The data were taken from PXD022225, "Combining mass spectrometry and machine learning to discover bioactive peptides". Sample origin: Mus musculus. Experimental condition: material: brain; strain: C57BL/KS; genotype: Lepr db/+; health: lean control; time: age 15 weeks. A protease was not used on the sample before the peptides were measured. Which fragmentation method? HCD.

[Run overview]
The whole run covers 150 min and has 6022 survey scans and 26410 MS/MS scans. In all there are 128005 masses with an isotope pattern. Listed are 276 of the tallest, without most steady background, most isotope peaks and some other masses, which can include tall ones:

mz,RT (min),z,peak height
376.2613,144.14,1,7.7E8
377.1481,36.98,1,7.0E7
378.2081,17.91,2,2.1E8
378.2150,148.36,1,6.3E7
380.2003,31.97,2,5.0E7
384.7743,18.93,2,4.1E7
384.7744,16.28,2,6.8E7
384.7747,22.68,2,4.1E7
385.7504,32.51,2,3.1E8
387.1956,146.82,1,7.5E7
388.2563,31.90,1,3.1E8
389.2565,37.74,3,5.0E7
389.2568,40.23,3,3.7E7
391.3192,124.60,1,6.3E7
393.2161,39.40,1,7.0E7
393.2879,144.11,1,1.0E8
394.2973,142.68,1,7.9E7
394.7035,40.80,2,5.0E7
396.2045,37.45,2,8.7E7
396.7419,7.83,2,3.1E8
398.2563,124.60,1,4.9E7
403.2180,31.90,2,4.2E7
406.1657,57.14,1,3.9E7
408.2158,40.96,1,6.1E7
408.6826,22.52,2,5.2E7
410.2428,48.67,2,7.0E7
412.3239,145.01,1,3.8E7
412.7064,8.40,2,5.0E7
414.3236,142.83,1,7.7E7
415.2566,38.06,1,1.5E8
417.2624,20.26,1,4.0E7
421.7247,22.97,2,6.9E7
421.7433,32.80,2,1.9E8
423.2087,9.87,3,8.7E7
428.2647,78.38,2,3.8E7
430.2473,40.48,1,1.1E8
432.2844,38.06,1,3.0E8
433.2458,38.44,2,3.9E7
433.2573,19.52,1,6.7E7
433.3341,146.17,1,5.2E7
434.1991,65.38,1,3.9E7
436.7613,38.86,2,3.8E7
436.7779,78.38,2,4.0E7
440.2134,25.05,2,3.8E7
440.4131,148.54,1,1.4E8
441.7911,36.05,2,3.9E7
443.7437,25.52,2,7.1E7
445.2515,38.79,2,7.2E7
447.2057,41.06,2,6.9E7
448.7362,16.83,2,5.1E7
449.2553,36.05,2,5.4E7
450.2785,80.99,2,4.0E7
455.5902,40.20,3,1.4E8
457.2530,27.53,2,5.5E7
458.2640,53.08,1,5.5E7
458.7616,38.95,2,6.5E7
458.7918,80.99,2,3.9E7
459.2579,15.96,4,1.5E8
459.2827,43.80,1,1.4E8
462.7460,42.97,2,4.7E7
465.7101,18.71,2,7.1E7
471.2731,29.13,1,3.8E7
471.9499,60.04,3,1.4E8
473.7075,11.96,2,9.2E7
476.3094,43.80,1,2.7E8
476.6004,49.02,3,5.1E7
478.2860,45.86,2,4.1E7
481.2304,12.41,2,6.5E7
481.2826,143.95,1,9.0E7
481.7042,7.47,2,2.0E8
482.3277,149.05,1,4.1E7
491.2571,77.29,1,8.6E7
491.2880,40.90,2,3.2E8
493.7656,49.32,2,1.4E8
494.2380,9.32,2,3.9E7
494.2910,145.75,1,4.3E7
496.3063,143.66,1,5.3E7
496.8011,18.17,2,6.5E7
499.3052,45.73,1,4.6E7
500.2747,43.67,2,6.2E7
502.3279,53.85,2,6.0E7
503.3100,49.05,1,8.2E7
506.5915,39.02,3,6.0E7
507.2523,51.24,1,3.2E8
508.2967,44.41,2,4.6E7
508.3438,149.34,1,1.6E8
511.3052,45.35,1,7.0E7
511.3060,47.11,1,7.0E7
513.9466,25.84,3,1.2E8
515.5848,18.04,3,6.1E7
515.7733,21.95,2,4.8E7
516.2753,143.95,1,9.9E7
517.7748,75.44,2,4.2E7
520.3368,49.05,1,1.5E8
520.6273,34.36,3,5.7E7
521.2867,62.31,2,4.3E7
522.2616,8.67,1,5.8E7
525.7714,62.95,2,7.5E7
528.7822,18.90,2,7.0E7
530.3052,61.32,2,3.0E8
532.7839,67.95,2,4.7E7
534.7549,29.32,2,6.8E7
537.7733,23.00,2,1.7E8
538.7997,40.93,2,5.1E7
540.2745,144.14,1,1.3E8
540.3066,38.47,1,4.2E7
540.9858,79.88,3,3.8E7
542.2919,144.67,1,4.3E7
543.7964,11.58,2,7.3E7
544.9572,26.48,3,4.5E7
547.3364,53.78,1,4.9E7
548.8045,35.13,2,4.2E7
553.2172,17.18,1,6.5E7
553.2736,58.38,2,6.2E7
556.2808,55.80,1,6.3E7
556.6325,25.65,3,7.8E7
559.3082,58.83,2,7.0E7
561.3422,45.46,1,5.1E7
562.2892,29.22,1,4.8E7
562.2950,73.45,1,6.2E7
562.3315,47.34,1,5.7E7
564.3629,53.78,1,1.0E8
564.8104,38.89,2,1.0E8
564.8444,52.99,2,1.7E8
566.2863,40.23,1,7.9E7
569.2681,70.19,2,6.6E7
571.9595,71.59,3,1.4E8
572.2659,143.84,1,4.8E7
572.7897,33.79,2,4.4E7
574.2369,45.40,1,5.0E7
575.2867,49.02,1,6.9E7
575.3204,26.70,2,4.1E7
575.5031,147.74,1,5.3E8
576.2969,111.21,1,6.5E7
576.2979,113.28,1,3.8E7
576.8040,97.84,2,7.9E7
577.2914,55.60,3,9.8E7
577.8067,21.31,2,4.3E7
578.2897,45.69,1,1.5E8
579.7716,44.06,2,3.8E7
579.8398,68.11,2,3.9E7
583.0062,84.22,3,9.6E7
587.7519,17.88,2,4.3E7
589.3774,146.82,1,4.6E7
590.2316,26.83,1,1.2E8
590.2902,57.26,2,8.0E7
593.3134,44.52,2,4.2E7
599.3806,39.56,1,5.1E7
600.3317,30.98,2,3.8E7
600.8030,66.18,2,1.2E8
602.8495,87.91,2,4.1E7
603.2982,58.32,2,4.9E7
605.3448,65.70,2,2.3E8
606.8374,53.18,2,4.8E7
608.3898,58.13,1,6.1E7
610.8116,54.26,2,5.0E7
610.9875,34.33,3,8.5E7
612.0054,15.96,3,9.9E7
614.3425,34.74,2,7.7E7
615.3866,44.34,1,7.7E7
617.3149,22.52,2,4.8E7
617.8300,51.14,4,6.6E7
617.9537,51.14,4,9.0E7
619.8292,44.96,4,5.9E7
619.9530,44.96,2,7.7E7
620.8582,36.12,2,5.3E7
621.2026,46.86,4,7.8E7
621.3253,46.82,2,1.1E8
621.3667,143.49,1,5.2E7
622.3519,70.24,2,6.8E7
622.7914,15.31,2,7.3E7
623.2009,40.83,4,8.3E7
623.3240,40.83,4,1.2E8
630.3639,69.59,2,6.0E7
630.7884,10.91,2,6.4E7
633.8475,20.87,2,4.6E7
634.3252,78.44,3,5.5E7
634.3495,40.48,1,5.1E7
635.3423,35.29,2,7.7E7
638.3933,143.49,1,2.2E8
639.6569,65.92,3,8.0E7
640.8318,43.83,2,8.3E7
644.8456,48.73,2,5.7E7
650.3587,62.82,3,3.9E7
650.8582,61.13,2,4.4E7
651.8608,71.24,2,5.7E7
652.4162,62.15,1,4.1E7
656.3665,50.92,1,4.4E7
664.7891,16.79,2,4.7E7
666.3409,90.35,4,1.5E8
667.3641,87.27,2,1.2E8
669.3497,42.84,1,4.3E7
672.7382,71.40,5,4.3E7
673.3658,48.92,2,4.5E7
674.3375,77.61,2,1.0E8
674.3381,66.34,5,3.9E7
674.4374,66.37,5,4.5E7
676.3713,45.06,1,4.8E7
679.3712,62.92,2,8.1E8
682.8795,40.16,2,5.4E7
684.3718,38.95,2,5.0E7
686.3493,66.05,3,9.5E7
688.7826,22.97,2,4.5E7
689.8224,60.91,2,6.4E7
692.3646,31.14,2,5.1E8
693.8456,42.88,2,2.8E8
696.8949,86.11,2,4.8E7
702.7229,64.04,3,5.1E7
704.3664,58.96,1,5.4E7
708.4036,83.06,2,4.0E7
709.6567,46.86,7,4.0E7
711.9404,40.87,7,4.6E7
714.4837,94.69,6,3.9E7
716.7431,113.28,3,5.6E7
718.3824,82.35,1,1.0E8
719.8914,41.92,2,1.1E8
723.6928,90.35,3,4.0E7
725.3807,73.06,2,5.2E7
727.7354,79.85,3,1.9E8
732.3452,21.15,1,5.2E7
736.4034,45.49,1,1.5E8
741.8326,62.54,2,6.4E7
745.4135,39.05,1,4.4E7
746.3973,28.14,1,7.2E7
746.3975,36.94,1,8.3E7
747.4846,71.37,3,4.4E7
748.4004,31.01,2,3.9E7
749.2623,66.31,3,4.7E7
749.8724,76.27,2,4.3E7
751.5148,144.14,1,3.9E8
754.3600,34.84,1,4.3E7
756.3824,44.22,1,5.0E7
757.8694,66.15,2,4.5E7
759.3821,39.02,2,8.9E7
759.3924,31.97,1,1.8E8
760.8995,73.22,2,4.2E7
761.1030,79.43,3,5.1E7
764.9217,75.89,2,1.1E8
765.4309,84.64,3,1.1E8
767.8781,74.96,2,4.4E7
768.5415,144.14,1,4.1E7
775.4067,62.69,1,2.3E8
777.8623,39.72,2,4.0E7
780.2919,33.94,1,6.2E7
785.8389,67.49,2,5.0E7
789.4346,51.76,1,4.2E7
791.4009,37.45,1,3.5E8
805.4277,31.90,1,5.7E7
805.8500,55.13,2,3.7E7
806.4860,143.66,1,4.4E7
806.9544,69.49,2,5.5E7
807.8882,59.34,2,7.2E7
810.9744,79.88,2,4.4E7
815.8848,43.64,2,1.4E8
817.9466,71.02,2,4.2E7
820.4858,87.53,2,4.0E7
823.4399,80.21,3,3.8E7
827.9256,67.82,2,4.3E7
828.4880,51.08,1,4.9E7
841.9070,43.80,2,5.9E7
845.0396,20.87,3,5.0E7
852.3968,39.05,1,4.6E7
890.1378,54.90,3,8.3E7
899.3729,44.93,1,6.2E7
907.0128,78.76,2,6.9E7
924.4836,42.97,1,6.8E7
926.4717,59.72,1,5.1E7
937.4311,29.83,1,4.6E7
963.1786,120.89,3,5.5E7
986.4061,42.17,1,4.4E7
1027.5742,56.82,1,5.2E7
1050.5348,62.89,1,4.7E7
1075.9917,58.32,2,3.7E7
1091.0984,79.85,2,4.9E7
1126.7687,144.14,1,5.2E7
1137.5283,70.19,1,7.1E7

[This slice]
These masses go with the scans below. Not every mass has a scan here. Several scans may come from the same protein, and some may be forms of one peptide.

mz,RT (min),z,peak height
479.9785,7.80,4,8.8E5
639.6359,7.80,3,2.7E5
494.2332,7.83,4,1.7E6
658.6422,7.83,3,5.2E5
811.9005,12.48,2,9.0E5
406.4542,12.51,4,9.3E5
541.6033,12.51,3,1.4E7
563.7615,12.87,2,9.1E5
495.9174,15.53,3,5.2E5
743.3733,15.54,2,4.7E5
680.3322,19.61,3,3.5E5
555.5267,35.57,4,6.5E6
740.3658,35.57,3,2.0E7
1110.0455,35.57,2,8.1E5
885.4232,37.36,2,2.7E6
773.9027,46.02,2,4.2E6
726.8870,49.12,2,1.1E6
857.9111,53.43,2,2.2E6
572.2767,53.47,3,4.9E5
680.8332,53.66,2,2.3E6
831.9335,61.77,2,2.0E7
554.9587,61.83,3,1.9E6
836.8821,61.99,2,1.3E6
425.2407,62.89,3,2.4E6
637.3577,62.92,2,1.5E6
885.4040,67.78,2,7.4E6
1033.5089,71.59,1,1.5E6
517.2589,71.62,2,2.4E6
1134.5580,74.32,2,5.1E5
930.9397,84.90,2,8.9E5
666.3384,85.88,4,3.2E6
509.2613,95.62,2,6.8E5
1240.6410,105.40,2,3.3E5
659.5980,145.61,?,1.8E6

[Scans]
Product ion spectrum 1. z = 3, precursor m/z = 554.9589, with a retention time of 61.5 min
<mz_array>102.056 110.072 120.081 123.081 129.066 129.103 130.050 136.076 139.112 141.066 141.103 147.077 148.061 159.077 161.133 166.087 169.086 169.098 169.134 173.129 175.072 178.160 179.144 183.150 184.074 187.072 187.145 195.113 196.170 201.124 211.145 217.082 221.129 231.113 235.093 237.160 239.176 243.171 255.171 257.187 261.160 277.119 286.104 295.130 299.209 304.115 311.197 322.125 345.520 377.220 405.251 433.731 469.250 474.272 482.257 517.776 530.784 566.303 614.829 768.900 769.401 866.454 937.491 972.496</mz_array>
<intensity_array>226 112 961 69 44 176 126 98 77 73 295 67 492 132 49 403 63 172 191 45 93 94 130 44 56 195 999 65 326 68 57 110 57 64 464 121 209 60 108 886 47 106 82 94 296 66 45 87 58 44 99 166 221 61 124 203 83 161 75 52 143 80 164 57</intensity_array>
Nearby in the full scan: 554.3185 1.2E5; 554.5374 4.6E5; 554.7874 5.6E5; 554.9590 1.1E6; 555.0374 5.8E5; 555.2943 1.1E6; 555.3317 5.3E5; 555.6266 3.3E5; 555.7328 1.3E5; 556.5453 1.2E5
Possible identities:
* APPGRPDVFPPPLSSE (confidence 99%)
Assignments: imm. E = 102.056, imm. F = 120.081, y1-H2O = 130.050, a2 = 141.103, y1 = 148.061, b2 = 169.098, y2-H2O = 217.082, y2 = 235.093, y3-H2O = 304.115, y3 = 322.125, internal PPPL = 405.251, b9^2+ = 469.250, b10^2+ = 517.776, b11^2+ = 566.303, b12^2+ = 614.829, b9 = 937.491

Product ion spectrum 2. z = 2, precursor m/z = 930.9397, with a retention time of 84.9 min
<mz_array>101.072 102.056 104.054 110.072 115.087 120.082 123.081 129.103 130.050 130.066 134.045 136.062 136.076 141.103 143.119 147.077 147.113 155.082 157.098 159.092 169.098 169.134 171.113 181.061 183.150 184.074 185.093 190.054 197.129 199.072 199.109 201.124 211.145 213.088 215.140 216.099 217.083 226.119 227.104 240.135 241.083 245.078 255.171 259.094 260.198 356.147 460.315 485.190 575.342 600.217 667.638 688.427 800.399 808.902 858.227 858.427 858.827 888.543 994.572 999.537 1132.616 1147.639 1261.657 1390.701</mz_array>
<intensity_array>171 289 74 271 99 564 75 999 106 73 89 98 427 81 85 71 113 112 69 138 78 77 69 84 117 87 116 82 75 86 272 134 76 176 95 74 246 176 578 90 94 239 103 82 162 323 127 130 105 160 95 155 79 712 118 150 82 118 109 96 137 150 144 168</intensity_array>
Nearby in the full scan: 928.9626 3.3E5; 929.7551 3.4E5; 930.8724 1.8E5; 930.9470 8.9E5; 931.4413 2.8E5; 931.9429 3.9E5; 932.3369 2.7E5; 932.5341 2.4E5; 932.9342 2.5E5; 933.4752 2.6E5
Possible identities:
* DEPEEEDESILDTVIK (confidence 99%)
Assignments: imm. E = 102.056, y1-H2O = 129.103, y1 = 147.113, a2 = 217.083, b2 = 245.078, y2 = 260.198, internal EPE = 356.147, y4 = 460.315, internal EPEE = 485.190, y5 = 575.342, b5 = 600.217, y6 = 688.427, y14^2+ = 808.902, y8 = 888.543, y10 = 1132.616, y11 = 1261.657, y12 = 1390.701

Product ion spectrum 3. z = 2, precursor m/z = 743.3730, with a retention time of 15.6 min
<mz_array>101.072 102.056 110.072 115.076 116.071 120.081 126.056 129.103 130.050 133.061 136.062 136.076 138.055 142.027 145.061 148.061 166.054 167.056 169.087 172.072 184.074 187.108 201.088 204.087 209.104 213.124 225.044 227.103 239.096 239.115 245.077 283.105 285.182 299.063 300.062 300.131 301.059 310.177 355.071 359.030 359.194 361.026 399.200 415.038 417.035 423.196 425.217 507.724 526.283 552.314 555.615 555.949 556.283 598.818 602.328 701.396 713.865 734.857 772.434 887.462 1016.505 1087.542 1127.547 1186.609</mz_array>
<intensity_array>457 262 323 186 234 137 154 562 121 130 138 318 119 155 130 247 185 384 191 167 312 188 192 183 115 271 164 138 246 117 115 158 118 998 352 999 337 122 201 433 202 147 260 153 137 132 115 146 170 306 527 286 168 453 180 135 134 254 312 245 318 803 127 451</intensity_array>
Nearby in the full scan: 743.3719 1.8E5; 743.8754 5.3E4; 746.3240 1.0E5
Possible identities:
* NGQVAEDAVSRPKD (confidence 99%)
Assignments: imm. Q = 101.072, imm. E = 102.056, b2 = 172.072, b3-NH3 = 283.105, b3 = 300.131, y3 = 359.194, b4 = 399.200, y5 = 602.328, y6 = 701.396, precursor-NH3^2+ = 734.857, y7 = 772.434, y8 = 887.462, y9 = 1016.505, y10 = 1087.542, b11 = 1127.547, y11 = 1186.609

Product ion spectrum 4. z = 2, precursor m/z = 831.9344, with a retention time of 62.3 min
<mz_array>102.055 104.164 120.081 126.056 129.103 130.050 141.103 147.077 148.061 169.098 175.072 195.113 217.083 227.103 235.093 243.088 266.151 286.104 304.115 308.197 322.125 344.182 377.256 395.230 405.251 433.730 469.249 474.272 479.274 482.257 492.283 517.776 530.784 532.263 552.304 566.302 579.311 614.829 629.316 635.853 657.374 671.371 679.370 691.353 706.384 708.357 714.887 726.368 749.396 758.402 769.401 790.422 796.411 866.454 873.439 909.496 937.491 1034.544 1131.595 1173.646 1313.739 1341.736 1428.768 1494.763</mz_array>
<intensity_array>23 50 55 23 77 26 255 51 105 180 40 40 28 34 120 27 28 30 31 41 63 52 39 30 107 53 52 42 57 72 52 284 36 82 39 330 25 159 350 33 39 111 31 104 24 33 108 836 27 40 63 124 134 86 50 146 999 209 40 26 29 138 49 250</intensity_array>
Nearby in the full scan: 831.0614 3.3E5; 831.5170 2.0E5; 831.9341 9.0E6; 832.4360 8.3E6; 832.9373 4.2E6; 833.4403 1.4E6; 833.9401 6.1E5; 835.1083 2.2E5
Same neutral mass as scan 1, at another charge. The peaks in common include scan 1's b9, b9^2+, b10^2+, b11^2+, b12^2+, y1, y2 and y3.
Possible identities:
* APPGRPDVFPPPLSSE (confidence 99%)
Assignments: imm. E = 102.055, imm. F = 120.081, y1-H2O = 130.050, a2 = 141.103, internal SS-CO = 147.077, y1 = 148.061, b2 = 169.098, internal SS = 175.072, internal PP = 195.113, y2-H2O = 217.083, y2 = 235.093, b3 = 266.151, y3-H2O = 304.115, internal PPL = 308.197, y3 = 322.125, internal PPLS = 395.230, internal PPPL = 405.251, b9^2+ = 469.249, b5 = 479.274, internal PPPLS = 492.283, b10^2+ = 517.776, y5 = 532.263, b11^2+ = 566.302, b12^2+ = 614.829, y6 = 629.316, b13^2+ = 671.371, b7 = 691.353, y7-H2O = 708.357, b14^2+ = 714.887, y7 = 726.368, b15-H2O^2+ = 749.396, b15^2+ = 758.402, b8 = 790.422, y15^2+ = 796.411, y8 = 873.439, a9 = 909.496, b9 = 937.491, b10 = 1034.544, b11 = 1131.595, a13 = 1313.739, b13 = 1341.736, b14 = 1428.768, y14 = 1494.763

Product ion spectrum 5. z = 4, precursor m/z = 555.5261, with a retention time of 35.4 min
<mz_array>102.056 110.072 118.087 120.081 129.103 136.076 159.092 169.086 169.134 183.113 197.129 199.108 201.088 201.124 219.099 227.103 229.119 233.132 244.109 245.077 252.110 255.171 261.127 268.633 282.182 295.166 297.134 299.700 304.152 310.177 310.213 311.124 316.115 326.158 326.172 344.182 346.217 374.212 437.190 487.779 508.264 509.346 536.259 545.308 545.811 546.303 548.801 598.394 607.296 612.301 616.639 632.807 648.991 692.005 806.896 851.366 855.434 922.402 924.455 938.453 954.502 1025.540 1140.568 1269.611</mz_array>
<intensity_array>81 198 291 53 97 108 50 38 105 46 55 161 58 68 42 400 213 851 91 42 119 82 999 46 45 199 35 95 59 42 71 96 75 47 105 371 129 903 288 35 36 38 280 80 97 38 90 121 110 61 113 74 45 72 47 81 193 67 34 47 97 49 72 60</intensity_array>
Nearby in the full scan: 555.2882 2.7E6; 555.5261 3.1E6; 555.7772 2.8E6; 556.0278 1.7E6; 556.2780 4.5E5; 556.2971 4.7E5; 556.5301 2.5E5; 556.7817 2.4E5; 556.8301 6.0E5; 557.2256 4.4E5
Possible identities:
* HNGQVAEDAVSRPKDDGVPEV (confidence 90%)
Assignments: imm. E = 102.056, imm. H = 110.072, y1 = 118.087, b4^2+ = 219.099, y2-H2O = 229.119, b2 = 252.110, b5^2+ = 268.633, b6^2+ = 304.152, internal AED = 316.115, y3-H2O = 326.172, y3 = 344.182, b4 = 437.190, a5 = 508.264, b5 = 536.259, b6 = 607.296, internal PKDDGV = 612.301, b12^2+ = 632.807, y15^2+ = 806.896, b8 = 851.366, b9 = 922.402, b18^2+ = 938.453

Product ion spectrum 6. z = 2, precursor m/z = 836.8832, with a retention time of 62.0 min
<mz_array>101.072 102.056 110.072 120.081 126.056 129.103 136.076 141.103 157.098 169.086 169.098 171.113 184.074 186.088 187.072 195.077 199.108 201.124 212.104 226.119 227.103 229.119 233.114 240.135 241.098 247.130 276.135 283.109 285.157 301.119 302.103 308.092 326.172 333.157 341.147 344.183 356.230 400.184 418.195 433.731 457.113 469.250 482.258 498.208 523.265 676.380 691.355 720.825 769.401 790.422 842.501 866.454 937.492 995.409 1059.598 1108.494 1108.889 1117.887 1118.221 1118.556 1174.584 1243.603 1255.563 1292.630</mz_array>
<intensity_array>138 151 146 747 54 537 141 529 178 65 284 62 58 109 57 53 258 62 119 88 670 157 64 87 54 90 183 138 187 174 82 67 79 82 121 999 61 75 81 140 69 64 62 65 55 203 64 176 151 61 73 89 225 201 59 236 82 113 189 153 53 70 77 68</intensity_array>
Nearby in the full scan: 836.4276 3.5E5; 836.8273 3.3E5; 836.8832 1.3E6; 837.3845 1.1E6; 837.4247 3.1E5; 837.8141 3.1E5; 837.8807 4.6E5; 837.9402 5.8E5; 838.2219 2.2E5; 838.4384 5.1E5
Possible identities:
* NPEPQDQGELFQGVD (confidence 90%)
Assignments: imm. Q = 101.072, imm. E = 102.056, imm. F = 120.081, b2-NH3 = 195.077, b2 = 212.104, y2 = 233.114, b3 = 341.147, y4-H2O = 400.184, y4 = 418.195, b9 = 995.409, b10 = 1108.494, b11 = 1255.563

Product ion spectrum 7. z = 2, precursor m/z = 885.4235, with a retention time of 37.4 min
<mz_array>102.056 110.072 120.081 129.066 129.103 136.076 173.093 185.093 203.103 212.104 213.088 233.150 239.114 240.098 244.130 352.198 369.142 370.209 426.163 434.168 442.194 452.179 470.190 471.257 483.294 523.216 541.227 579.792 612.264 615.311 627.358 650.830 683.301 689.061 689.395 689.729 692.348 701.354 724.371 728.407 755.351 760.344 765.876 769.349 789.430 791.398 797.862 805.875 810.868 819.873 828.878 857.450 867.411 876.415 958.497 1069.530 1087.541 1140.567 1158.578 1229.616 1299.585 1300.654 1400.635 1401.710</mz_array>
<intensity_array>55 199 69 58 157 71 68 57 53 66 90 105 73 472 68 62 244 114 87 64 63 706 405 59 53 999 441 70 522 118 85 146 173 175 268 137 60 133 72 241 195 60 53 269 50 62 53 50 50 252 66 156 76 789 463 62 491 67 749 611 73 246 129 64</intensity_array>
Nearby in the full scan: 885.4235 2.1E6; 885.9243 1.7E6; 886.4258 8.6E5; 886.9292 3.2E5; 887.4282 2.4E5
Possible identities:
* (-17.03)-QQETAAAETETRTHTL (confidence 99%)
Assignments: imm. E = 102.056, imm. H = 110.072, internal TA = 173.093, a2 = 212.104, y2 = 233.150, internal TH = 239.114, b2 = 240.098, internal TAA = 244.130, y3-H2O = 352.198, b3 = 369.142, y3 = 370.209, a4 = 442.194, b4-H2O = 452.179, b4 = 470.190, y4 = 471.257, b5-H2O = 523.216, b5 = 541.227, y10^2+ = 579.792, b6 = 612.264, y11^2+ = 615.311, y5 = 627.358, y12^2+ = 650.830, b7 = 683.301, y13-H2O^2+ = 692.348, y13^2+ = 701.354, y6 = 728.407, b14-H2O^2+ = 760.344, y14^2+ = 765.876, b14^2+ = 769.349, b15-H2O^2+ = 810.868, b15^2+ = 819.873, y7 = 857.450, precursor-H2O^2+ = 876.415, y8 = 958.497, y9-H2O = 1069.530, y9 = 1087.541, y10-H2O = 1140.567, y10 = 1158.578, y11 = 1229.616, b12 = 1299.585, y12 = 1300.654, b13 = 1400.635, y13 = 1401.710

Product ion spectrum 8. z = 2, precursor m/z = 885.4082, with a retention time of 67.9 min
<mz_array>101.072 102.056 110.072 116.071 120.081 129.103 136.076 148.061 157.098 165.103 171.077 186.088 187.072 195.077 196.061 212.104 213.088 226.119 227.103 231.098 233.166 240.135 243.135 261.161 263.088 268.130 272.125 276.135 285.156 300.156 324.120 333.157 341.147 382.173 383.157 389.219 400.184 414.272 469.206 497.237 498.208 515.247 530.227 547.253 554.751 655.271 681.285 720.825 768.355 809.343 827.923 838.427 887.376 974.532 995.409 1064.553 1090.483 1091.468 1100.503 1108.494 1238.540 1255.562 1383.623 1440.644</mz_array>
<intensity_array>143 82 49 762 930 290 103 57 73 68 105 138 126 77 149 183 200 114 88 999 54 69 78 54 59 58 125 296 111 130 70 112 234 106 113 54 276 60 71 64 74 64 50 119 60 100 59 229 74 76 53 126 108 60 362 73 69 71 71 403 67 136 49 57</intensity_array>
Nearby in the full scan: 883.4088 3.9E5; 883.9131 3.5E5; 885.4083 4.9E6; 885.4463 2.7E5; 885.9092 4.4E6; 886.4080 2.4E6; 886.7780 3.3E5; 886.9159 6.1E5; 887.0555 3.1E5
Against scan 6, the neutral mass is about 97.05 Da heavier. Recurring here: that scan's b2, b3, b9, b10 and b11. Shifted by that mass: that scan's y4 to 515.247 (y5 here).
Possible identities:
* NPEPQDQGELFQGVDP (confidence 99%)
Assignments: imm. Q = 101.072, imm. E = 102.056, y1 = 116.071, imm. F = 120.081, internal GV-CO = 129.103, internal GV = 157.098, internal QG = 186.088, internal GE = 187.072, b2-NH3 = 195.077, b2 = 212.104, y2-H2O = 213.088, internal PQ = 226.119, internal PE = 227.103, y2 = 231.098, internal LF-CO = 233.166, internal EL = 243.135, internal LF = 261.161, internal GVD = 272.125, internal FQ = 276.135, internal QGV = 285.156, internal GEL = 300.156, b3-NH3 = 324.120, internal FQG = 333.157, b3 = 341.147, internal LFQ = 389.219, internal QGVD = 400.184, internal PQDQ = 469.206, y5-H2O = 497.237, y5 = 515.247, internal PQDQGE = 655.271, b6 = 681.285, b7 = 809.343, b9 = 995.409, b10-H2O = 1090.483, b10-NH3 = 1091.468, b10 = 1108.494, b11-NH3 = 1238.540, b11 = 1255.562, b12 = 1383.623, b13 = 1440.644

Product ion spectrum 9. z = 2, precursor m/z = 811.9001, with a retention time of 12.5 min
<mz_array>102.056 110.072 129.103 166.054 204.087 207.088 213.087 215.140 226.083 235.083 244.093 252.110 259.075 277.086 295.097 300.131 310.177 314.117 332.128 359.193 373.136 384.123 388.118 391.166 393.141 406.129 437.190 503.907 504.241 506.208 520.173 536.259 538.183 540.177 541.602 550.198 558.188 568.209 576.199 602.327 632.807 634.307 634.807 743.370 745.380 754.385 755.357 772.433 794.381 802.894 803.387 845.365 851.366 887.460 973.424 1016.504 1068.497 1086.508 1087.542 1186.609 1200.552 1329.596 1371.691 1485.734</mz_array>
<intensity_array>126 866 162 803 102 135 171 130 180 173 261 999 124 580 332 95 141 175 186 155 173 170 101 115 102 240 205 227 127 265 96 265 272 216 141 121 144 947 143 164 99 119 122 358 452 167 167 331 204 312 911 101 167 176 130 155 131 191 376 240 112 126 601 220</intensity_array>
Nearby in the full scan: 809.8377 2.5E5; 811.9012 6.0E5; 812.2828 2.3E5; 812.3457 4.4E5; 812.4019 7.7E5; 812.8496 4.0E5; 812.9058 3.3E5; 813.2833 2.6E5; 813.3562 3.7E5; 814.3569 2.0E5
Relative to scan 3, the neutral mass is about 137.05 Da heavier. The peaks in common include scan 3's y3, y5, y7, y8, y9, y10 and y11. Shifted by that mass: that scan's b3 to 437.190 (b4 here), b4 to 536.259 (b5 here).
Possible identities:
* HNGQVAEDAVSRPKD (confidence 99%)
Assignments: imm. E = 102.056, imm. H = 110.072, b2-NH3 = 235.083, b2 = 252.110, internal NGQ = 300.131, y3 = 359.193, b4 = 437.190, b5 = 536.259, y5 = 602.327, b12^2+ = 632.807, y14^2+ = 743.370, b14^2+ = 745.380, y7 = 772.433, precursor-H2O^2+ = 802.894, precursor-NH3^2+ = 803.387, b8 = 851.366, y8 = 887.460, y9 = 1016.504, y10 = 1087.542, y11 = 1186.609, y13 = 1371.691, y14 = 1485.734
Likely interfering peptide: ENTEKNEQINEEM(+15.99)/2 at m/z 812.35, with y1 = 166.054, b2 = 244.093, y2 = 295.097, y4 = 538.183, b7 = 845.365, b8 = 973.424, b9 = 1086.508, b10 = 1200.552, b11 = 1329.596

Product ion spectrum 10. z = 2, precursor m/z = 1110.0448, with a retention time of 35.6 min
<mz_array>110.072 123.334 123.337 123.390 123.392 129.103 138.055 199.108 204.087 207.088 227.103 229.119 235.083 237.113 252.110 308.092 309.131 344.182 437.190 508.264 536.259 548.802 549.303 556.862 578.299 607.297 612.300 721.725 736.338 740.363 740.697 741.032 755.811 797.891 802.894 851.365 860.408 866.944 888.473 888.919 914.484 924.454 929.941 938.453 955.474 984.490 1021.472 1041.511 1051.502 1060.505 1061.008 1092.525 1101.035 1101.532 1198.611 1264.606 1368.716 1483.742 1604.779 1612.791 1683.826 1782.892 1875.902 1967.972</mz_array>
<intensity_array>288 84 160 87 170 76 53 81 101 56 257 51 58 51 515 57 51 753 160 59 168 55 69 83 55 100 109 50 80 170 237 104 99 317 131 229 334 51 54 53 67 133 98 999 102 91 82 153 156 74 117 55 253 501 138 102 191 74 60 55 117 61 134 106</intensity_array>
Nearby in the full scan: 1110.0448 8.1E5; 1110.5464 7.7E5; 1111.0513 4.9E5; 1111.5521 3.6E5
Same neutral mass as scan 5, in a different charge state and at about the same time. The peaks in common include that scan's b2, b4, b5, b6, b8, b18^2+ and y3.
Possible identities:
* HNGQVAEDAVSRPKDDGVPEV (confidence 99%)
Assignments: imm. H = 110.072, internal PE-CO = 199.108, internal PE = 227.103, y2-H2O = 229.119, b2-NH3 = 235.083, b2 = 252.110, b3 = 309.131, y3 = 344.182, b4 = 437.190, a5 = 508.264, b5 = 536.259, b6 = 607.297, internal PKDDGV = 612.300, b7 = 736.338, y15-H2O^2+ = 797.891, b15^2+ = 802.894, b8 = 851.365, b16^2+ = 860.408, b17^2+ = 888.919, b18-NH3^2+ = 929.941, b18^2+ = 938.453, y9 = 955.474, y19^2+ = 984.490, b10 = 1021.472, y20^2+ = 1041.511, b20^2+ = 1051.502, precursor-H2O^2+ = 1101.035, precursor-NH3^2+ = 1101.532, y11 = 1198.611, b12 = 1264.606, y13 = 1368.716, y14 = 1483.742, b15 = 1604.779, y15 = 1612.791, y16 = 1683.826, y17 = 1782.892, b18 = 1875.902, y19 = 1967.972

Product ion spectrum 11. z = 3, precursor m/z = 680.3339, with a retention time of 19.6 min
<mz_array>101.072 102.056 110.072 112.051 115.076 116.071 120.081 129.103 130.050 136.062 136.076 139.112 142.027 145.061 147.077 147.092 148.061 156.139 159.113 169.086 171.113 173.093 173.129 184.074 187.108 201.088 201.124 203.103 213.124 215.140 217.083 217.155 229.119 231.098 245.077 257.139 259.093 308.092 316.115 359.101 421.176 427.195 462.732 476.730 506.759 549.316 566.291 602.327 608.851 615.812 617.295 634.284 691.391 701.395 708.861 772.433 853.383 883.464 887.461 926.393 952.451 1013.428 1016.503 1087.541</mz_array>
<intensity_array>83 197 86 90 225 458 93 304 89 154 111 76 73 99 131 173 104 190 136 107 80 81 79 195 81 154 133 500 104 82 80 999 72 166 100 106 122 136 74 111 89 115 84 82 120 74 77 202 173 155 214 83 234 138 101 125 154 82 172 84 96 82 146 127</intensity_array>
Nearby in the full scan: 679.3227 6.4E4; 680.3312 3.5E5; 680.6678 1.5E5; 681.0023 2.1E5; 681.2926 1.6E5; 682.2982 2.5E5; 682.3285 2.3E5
Against scan 9, the neutral mass is about 416.19 Da heavier. The peaks in common include that scan's y5, y7, y8, y9 and y10. Shifted by that mass: scan 9's b4 to 853.383 (b8 here), b5 to 952.451 (b9 here).
Possible identities:
* LSSEHNGQVAEDAVSRPKD (confidence 90%)
Assignments: imm. Q = 101.072, imm. E = 102.056, imm. H = 110.072, a2 = 173.129, b2 = 201.124, b8^2+ = 427.195, b9^2+ = 476.730, y5 = 602.327, b12^2+ = 634.284, y6 = 701.395, y7 = 772.433, b8 = 853.383, y8 = 887.461, b9 = 952.451, y9 = 1016.503, y10 = 1087.541

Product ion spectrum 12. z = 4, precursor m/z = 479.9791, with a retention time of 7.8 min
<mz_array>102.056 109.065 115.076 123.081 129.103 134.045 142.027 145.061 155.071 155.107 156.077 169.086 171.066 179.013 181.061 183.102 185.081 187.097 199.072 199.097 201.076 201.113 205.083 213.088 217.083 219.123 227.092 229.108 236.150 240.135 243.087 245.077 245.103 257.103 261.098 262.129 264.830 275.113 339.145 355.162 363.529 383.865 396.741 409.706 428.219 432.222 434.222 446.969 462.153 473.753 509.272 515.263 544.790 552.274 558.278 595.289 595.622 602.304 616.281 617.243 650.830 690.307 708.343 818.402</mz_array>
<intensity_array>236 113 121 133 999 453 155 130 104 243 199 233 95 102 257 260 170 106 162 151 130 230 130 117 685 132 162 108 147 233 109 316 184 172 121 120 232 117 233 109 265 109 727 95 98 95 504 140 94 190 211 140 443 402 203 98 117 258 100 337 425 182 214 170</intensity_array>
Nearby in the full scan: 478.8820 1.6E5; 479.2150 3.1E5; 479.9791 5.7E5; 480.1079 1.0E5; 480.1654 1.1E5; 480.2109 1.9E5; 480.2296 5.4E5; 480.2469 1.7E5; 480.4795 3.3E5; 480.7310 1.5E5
Possible identities:
* DEEKDPDAAKKEEERQ (confidence 99%)
Assignments: imm. E = 102.056, a2 = 217.083, b2 = 245.077, internal PDAA = 355.162, y9^3+ = 363.529, y6^2+ = 409.706, y3 = 432.222, y11^3+ = 434.222, y7^2+ = 473.753, y8^2+ = 509.272, y13^3+ = 515.263, y9^2+ = 544.790, y14^3+ = 558.278, y10^2+ = 602.304, b5 = 617.243, y11^2+ = 650.830, y5 = 690.307, y12^2+ = 708.343, y6 = 818.402

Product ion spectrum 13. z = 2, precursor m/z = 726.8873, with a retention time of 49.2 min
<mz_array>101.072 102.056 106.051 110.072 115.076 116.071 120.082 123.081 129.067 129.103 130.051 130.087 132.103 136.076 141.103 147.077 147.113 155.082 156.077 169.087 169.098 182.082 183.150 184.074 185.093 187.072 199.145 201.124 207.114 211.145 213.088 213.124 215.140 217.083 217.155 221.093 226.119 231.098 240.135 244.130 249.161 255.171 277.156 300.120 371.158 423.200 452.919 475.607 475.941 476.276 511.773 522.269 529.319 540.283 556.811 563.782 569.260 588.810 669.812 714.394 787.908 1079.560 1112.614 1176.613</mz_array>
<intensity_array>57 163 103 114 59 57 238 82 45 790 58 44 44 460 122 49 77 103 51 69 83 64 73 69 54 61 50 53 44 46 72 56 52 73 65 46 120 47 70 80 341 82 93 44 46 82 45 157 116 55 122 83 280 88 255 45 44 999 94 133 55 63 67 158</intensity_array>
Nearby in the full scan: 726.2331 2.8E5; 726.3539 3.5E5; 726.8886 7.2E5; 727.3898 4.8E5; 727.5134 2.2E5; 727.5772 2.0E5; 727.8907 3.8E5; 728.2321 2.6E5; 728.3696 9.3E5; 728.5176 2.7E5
Possible identities:
* YLPGPLQDM(+15.99)FKK (confidence 90%)
Assignments: imm. Q = 101.072, imm. F = 120.082, y1-H2O = 129.103, y1-NH3 = 130.087, imm. Y = 136.076, y1 = 147.113, a2 = 249.161, b2 = 277.156, y8^2+ = 511.773, y9^2+ = 540.283, y10-CH4SO^2+ = 556.811, y10^2+ = 588.810, y9 = 1079.560, y10-CH4SO = 1112.614, y10 = 1176.613

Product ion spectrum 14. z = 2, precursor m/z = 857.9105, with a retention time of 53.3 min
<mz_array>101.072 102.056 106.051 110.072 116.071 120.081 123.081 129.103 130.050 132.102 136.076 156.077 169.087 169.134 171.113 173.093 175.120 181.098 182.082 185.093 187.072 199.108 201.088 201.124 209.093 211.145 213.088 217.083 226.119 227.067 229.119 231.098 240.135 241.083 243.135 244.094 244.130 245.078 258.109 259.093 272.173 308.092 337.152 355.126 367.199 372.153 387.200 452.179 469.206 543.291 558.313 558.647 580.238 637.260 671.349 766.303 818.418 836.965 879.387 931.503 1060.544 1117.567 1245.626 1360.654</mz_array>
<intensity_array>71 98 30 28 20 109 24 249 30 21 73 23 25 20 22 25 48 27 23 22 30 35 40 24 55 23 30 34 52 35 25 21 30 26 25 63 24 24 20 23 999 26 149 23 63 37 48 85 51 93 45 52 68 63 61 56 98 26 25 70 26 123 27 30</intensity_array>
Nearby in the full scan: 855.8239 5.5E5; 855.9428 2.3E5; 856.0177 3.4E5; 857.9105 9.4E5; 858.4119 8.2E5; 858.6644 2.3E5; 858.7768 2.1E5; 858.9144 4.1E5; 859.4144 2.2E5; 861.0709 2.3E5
Possible identities:
* EPQDQGELFQGVDPR (confidence 99%)
Assignments: imm. Q = 101.072, a1 = 102.056, imm. F = 120.081, y1 = 175.120, internal DP-CO = 185.093, internal GE = 187.072, a2 = 199.108, b2-H2O = 209.093, internal DP = 213.088, internal PQ = 226.119, internal EL = 243.135, internal QD = 244.094, y2 = 272.173, b3-H2O = 337.152, internal QDQ = 372.153, y3 = 387.200, b4-H2O = 452.179, internal PQDQ = 469.206, y5 = 543.291, b5-H2O = 580.238, b6-H2O = 637.260, y6 = 671.349, b7-H2O = 766.303, y7 = 818.418, b8-H2O = 879.387, y8 = 931.503, y9 = 1060.544, y10 = 1117.567, y11 = 1245.626, y12 = 1360.654

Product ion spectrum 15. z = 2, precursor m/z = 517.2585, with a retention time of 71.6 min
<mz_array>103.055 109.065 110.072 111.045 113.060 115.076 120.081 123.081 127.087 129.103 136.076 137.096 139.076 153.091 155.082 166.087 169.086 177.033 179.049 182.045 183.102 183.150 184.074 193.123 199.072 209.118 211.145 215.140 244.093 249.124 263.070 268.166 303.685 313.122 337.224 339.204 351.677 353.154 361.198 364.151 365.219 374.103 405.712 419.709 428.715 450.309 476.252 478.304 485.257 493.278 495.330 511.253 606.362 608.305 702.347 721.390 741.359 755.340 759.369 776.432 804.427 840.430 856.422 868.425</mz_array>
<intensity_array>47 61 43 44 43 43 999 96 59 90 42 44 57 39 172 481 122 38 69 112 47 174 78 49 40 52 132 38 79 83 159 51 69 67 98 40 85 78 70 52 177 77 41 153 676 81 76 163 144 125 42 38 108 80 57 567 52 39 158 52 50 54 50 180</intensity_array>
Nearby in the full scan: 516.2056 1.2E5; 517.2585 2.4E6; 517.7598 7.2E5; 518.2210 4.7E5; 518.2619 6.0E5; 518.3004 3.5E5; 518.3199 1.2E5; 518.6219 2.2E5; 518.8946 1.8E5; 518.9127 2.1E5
Possible identities:
* LPGPLQDM(+15.99)F (confidence 98%)
Assignments: imm. F = 120.081, internal PG-CO = 127.087, internal PG = 155.082, y1 = 166.087, a2 = 183.150, b2 = 211.145, internal QD = 244.093, y2-CH4SO = 249.124, internal DM(+15.99) = 263.070, b3 = 268.166, y2 = 313.122, a4 = 337.224, internal PLQ = 339.204, y3-CH4SO = 364.151, b4 = 365.219, a5 = 450.309, b5 = 478.304, precursor-CH4SO^2+ = 485.257, internal PGPLQ = 493.278, b6 = 606.362, internal PGPLQD = 608.305, y6-CH4SO = 702.347, b7 = 721.390, y7-CH4SO = 759.369, b8-CH4SO = 804.427, a8 = 840.430, y8-CH4SO = 856.422, b8 = 868.425

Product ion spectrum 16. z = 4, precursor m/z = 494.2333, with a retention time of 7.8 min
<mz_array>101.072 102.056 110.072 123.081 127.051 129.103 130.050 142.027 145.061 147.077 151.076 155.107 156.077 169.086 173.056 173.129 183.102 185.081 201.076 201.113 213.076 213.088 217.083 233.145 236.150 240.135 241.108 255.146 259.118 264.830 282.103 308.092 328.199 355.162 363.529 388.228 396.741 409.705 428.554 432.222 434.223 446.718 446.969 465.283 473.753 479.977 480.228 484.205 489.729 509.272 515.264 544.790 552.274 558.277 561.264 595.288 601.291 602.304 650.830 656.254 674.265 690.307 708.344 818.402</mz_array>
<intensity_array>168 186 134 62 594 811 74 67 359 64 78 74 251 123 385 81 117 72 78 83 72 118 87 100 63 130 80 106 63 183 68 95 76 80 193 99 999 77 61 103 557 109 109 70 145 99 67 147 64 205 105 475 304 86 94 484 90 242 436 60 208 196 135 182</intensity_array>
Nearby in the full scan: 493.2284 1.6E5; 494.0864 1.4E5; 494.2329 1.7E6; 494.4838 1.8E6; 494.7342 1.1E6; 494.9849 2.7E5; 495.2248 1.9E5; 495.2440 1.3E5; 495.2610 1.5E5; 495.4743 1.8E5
Against scan 12, the neutral mass is about 57.02 Da heavier. Recurring here: that scan's y9^2+, y9^3+, y10^2+, y11^2+, y11^3+, y12^2+, y13^3+ and y14^3+. Moved by the same mass: scan 12's b5 to 674.265 (b6 here).
Possible identities:
* GDEEKDPDAAKKEEERQ (confidence 99%)
Assignments: imm. Q = 101.072, imm. E = 102.056, y1-NH3 = 130.050, a2 = 145.061, y1 = 147.077, b2 = 173.056, internal PDAA = 355.162, y9^3+ = 363.529, y6^2+ = 409.705, y3 = 432.222, y11^3+ = 434.223, y7^2+ = 473.753, y16^4+ = 479.977, y16^4+ isotope = 480.228, precursor-H2O^4+ = 489.729, y8^2+ = 509.272, y13^3+ = 515.264, y9^2+ = 544.790, y14^3+ = 558.277, y4 = 561.264, y15^3+ = 601.291, y10^2+ = 602.304, y11^2+ = 650.830, b6-H2O = 656.254, b6 = 674.265, y5 = 690.307, y12^2+ = 708.344, y6 = 818.402

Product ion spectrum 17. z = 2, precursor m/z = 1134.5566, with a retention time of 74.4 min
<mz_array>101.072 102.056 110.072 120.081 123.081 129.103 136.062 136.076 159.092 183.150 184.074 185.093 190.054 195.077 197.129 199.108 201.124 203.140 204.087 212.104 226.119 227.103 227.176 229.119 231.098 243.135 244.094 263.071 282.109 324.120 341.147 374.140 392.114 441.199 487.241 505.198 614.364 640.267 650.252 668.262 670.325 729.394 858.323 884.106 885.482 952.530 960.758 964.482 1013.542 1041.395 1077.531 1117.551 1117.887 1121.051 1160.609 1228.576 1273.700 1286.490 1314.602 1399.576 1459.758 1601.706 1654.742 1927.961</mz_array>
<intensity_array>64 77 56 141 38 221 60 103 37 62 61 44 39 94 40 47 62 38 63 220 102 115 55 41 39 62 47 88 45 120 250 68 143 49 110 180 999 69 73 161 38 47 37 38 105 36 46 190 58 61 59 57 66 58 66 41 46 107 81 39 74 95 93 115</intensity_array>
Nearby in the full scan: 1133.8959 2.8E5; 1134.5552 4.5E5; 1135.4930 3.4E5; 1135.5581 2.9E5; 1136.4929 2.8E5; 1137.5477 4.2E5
Compared with scan 8, this peptide measures about 498.30 Da heavier. Shared peaks include that scan's b2 and b3. Shifted by that mass: scan 8's y1 to 614.364 (y6 here), y2 to 729.394 (y7 here), y5 to 1013.542 (y10 here).
Possible identities:
* NPEPQDQGELFQGVDPRALAS (confidence 99%)
Assignments: imm. Q = 101.072, imm. E = 102.056, imm. F = 120.081, b2-NH3 = 195.077, internal PE-CO = 199.108, b2 = 212.104, internal PQ = 226.119, internal PE = 227.103, internal EL = 243.135, internal QD = 244.094, b3-NH3 = 324.120, b3 = 341.147, y6 = 614.364, y7 = 729.394, y9 = 885.482, y18^2+ = 964.482, y10 = 1013.542, y20^2+ = 1077.531, y11 = 1160.609, y12 = 1273.700, y14 = 1459.758, b15 = 1654.742, y18 = 1927.961

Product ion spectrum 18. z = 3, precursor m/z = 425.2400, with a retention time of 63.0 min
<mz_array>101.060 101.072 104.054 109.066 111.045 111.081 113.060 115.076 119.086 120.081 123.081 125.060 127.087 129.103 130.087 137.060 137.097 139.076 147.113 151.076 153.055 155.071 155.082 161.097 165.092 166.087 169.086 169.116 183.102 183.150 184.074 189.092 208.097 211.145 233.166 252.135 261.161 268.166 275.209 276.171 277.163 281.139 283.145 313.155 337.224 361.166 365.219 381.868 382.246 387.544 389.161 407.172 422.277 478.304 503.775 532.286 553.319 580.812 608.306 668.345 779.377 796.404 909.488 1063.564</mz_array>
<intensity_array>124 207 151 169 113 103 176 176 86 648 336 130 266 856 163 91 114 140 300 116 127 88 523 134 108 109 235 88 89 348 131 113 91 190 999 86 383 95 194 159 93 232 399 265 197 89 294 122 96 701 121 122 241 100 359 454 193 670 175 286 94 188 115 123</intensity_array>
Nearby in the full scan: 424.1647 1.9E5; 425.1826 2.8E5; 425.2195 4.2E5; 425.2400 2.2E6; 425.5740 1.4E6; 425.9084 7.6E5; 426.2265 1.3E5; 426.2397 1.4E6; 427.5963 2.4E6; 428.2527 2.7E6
Against scan 15, this peptide measures about 240.20 Da heavier. The peaks in common include that scan's b2, b3, b4 and b5. Shifted by that mass: scan 15's y2 to 553.319 (y4 here).
Possible identities:
* LPGPLQDMFKK (confidence 99%)
Assignments: imm. Q = 101.072, imm. M = 104.054, imm. F = 120.081, y1-H2O = 129.103, y1-NH3 = 130.087, y1 = 147.113, a2 = 183.150, b2 = 211.145, internal PGP = 252.135, b3 = 268.166, y2 = 275.209, y4^2+ = 277.163, a4 = 337.224, b4 = 365.219, y10^3+ = 387.544, y3 = 422.277, b5 = 478.304, y8^2+ = 503.775, y9^2+ = 532.286, y4 = 553.319, y10^2+ = 580.812, internal PGPLQD = 608.306, y5 = 668.345, y6-NH3 = 779.377, y6 = 796.404, y7 = 909.488, y9 = 1063.564

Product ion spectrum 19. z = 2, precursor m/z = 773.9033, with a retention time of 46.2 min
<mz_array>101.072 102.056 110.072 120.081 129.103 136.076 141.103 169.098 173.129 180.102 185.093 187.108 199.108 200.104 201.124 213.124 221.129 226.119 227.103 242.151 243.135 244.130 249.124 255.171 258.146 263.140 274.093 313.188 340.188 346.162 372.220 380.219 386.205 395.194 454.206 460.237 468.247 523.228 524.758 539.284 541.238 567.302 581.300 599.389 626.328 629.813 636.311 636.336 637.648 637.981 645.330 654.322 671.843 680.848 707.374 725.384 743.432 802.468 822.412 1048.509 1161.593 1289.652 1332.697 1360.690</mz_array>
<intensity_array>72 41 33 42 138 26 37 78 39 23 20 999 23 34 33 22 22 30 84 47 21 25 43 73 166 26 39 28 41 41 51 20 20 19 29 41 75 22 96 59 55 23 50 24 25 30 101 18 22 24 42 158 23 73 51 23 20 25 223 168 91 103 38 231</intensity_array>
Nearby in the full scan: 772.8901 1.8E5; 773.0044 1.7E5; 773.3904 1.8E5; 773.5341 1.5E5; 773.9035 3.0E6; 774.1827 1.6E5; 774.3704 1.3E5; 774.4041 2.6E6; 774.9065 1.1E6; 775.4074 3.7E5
Possible identities:
* SQTHSLPAPEIQAPA (confidence 99%)
Assignments: imm. Q = 101.072, imm. E = 102.056, imm. H = 110.072, y2-H2O = 169.098, internal SL-CO = 173.129, y2 = 187.108, internal PE-CO = 199.108, internal QA = 200.104, internal SL = 201.124, internal PE = 227.103, internal IQ = 242.151, internal EI = 243.135, y3 = 258.146, internal IQA = 313.188, internal PEI = 340.188, y4 = 386.205, internal PAPE = 395.194, b4 = 454.206, b9^2+ = 460.237, internal PEIQ = 468.247, b5-H2O = 523.228, b10^2+ = 524.758, internal PEIQA = 539.284, b5 = 541.238, b11^2+ = 581.300, a6 = 626.328, b6-H2O = 636.311, internal PAPEIQ = 636.336, b12^2+ = 645.330, b6 = 654.322, b13-H2O^2+ = 671.843, b13^2+ = 680.848, y7-H2O = 707.374, y7 = 725.384, b8 = 822.412, b10 = 1048.509, b11 = 1161.593, b12 = 1289.652, a13 = 1332.697, b13 = 1360.690

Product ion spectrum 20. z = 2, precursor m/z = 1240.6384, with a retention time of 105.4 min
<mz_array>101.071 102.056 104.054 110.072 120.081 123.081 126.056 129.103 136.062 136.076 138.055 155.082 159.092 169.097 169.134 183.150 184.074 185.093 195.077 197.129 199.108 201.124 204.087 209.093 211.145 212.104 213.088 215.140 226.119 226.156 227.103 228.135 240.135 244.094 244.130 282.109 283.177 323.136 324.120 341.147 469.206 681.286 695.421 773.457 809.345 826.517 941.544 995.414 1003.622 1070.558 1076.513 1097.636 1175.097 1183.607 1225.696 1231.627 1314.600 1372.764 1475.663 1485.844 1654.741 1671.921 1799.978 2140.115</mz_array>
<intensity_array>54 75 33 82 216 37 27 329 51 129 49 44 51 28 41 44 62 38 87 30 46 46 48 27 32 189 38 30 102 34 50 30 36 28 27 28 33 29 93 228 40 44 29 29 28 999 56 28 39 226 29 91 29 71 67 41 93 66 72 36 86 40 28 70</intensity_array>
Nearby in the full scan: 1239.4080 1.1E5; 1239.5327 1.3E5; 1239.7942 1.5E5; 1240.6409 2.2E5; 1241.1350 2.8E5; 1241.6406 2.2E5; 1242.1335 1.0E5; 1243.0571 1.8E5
Relative to scan 17, the neutral mass is about 212.16 Da heavier. Recurring here: scan 17's b2, b3 and b15. Shifted by that mass: that scan's y6 to 826.517 (y8 here), y7 to 941.544 (y9 here), y9 to 1097.636 (y11 here), y10 to 1225.696 (y12 here), y11 to 1372.764 (y13 here).
Possible identities:
* NPEPQDQGELFQGVDPRALASVL (confidence 99%)
Assignments: imm. Q = 101.071, imm. E = 102.056, imm. F = 120.081, internal DP-CO = 185.093, b2-NH3 = 195.077, internal PE-CO = 199.108, internal PE-H2O = 209.093, b2 = 212.104, internal DP = 213.088, internal PQ = 226.119, internal PE = 227.103, internal QD = 244.094, b3-H2O = 323.136, b3-NH3 = 324.120, b3 = 341.147, internal PQDQ = 469.206, b6 = 681.286, b7 = 809.345, y8 = 826.517, y9 = 941.544, b9 = 995.414, y20^2+ = 1070.558, y11 = 1097.636, y22^2+ = 1183.607, y12 = 1225.696, precursor-H2O^2+ = 1231.627, y13 = 1372.764, y14 = 1485.844, b15 = 1654.741, y16 = 1671.921, y17 = 1799.978, y20 = 2140.115

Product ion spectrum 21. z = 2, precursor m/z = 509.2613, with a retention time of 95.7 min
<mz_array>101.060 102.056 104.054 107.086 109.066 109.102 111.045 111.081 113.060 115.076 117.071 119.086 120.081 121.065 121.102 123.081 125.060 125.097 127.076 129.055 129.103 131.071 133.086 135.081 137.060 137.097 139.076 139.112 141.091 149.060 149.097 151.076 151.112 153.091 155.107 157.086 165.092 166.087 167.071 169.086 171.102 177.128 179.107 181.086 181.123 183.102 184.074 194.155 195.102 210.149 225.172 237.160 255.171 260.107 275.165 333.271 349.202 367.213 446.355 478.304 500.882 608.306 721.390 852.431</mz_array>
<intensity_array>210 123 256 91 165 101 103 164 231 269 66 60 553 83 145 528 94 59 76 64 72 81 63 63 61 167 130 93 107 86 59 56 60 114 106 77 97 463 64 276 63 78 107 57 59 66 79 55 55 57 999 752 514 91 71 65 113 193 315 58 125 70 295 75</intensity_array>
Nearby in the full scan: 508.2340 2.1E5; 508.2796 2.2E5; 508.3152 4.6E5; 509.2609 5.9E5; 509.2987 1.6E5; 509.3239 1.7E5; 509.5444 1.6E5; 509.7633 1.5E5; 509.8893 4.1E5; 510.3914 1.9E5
Compared with scan 15, the neutral mass is about 15.99 Da lighter. Shared peaks include that scan's b5, b7 and y1. Shifted by that mass: scan 15's b8 to 852.431.
Possible identities:
* LPGPLQDMF (confidence 90%)
Assignments: imm. M = 104.054, imm. F = 120.081, y1 = 166.087, b5 = 478.304, b7 = 721.390, b8 = 852.431

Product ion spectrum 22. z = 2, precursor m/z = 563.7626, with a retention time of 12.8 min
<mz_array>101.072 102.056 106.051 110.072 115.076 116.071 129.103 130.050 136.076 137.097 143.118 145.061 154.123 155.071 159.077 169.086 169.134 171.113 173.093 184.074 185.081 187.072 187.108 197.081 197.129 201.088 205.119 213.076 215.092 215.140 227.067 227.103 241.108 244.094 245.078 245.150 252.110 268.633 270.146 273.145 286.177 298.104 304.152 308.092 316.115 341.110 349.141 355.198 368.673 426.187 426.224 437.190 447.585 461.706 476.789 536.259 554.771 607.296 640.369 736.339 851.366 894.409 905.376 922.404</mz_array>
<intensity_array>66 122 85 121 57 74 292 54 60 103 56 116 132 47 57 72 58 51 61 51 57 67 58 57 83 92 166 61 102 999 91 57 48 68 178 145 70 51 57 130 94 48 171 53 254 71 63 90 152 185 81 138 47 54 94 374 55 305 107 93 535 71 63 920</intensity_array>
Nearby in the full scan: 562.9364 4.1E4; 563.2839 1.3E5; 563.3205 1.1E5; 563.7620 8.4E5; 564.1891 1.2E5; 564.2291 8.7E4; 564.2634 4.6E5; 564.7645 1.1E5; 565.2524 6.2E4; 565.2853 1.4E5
Compared with scan 9, this peptide measures about 496.27 Da lighter. Shared peaks include that scan's b2, b4, b5 and b8. Moved by the same mass: that scan's y5 to 106.051 (y1 here).
Possible identities:
* HNGQVAEDAVS (confidence 99%)
Assignments: imm. Q = 101.072, imm. E = 102.056, y1 = 106.051, imm. H = 110.072, internal VA-CO = 143.118, internal DA-CO = 159.077, internal VA = 171.113, internal AE-CO = 173.093, internal DA = 187.072, y2-H2O = 187.108, internal AE = 201.088, y2 = 205.119, internal ED-H2O = 227.067, internal ED = 245.078, b2 = 252.110, b5^2+ = 268.633, internal AED-H2O = 298.104, b6^2+ = 304.152, internal AED = 316.115, b7^2+ = 368.673, b8^2+ = 426.187, b4 = 437.190, b9^2+ = 461.706, b5 = 536.259, b6 = 607.296, b7 = 736.339, b8 = 851.366, a9 = 894.409, b9-NH3 = 905.376, b9 = 922.404

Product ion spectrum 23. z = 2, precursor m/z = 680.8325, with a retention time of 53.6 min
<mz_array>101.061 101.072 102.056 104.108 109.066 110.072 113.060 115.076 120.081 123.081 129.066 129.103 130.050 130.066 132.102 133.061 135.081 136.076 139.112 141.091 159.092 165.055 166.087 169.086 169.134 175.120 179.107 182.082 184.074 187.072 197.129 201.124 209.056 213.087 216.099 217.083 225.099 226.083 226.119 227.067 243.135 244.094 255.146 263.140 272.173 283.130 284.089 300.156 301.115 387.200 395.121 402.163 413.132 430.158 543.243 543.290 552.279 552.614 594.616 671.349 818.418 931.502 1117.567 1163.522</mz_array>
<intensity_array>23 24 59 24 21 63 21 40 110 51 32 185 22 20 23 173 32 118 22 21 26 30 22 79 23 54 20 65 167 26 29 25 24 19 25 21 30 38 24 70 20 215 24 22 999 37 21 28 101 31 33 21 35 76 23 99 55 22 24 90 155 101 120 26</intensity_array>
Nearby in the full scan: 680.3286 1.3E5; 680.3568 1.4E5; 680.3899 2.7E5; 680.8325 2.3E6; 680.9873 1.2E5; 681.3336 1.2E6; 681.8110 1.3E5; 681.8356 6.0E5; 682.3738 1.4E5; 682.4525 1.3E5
Relative to scan 14, the neutral mass is about 354.16 Da lighter. Shared peaks include scan 14's y1, y2, y3, y5, y6, y7, y8 and y10.
Possible identities:
* DQGELFQGVDPR (confidence 99%)
Assignments: imm. Q = 101.072, imm. E = 102.056, imm. F = 120.081, y1 = 175.120, internal GE = 187.072, internal DP = 213.087, a2 = 216.099, b2-H2O = 226.083, b2-NH3 = 227.067, internal EL = 243.135, b2 = 244.094, y2-NH3 = 255.146, y2 = 272.173, b3-NH3 = 284.089, internal GEL = 300.156, b3 = 301.115, y3 = 387.200, a4 = 402.163, b4-NH3 = 413.132, b4 = 430.158, b5 = 543.243, y5 = 543.290, y6 = 671.349, y7 = 818.418, y8 = 931.502, y10 = 1117.567

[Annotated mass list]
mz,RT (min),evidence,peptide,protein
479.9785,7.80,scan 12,DEEKDPDAAKKEEERQ,Cplx1
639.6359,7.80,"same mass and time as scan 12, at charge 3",DEEKDPDAAKKEEERQ,Cplx1
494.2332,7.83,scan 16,GDEEKDPDAAKKEEERQ,Cplx1
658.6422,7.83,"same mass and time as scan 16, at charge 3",GDEEKDPDAAKKEEERQ,Cplx1
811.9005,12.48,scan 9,HNGQVAEDAVSRPKD,Vgf
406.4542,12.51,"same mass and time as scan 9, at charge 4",HNGQVAEDAVSRPKD,Vgf
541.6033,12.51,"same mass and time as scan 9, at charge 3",HNGQVAEDAVSRPKD,Vgf
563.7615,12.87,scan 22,HNGQVAEDAVS,Vgf
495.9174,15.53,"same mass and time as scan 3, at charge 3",NGQVAEDAVSRPKD,Vgf
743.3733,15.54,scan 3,NGQVAEDAVSRPKD,Vgf
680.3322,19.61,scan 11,LSSEHNGQVAEDAVSRPKD,Vgf
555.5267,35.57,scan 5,HNGQVAEDAVSRPKDDGVPEV,Vgf
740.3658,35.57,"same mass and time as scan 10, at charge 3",HNGQVAEDAVSRPKDDGVPEV,Vgf
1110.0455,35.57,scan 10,HNGQVAEDAVSRPKDDGVPEV,Vgf
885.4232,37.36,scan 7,(-17.03)-QQETAAAETETRTHTL,Vgf
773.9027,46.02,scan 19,SQTHSLPAPEIQAPA,Vgf
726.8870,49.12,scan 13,YLPGPLQDM(+15.99)FKK,Cplx1 (or a close relative)
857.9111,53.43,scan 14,EPQDQGELFQGVDPR,Vgf
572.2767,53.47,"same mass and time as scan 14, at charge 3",EPQDQGELFQGVDPR,Vgf
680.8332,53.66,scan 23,DQGELFQGVDPR,Vgf
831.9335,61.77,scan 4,APPGRPDVFPPPLSSE,Vgf
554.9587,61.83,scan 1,APPGRPDVFPPPLSSE,Vgf
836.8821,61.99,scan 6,NPEPQDQGELFQGVD,Vgf
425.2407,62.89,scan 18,LPGPLQDMFKK,Cplx1 (or a close relative)
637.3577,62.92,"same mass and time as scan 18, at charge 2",LPGPLQDMFKK,Cplx1 (or a close relative)
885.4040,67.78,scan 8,NPEPQDQGELFQGVDP,Vgf
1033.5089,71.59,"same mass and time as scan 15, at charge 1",LPGPLQDM(+15.99)F,Cplx1 (or a close relative)
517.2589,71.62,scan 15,LPGPLQDM(+15.99)F,Cplx1 (or a close relative)
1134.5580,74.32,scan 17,NPEPQDQGELFQGVDPRALAS,Vgf
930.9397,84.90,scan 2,DEPEEEDESILDTVIK,Cplx1
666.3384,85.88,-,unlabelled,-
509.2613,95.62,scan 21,LPGPLQDMF,Cplx1 (or a close relative)
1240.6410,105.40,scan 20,NPEPQDQGELFQGVDPRALASVL,Vgf
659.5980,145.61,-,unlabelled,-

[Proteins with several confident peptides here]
- Scans 1, 3, 4, 5, 6, 7, 8, 9, 10, 11, 14, 17, 19, 20, 22 and 23: 14 peptides of Neurosecretory protein VGF (Vgf, Q0VGU4). These scans cover residues 24-60, 65-87, 123-137 and 180-195 of its 617 residues.
- Scans 2, 12, 13, 15, 16, 18 and 21: 6 peptides of Complexin-1 (Cplx1, P63040). These scans cover residues 22-38 and 107-134 of its 134 residues. 3 of the peptides could also come from a close relative.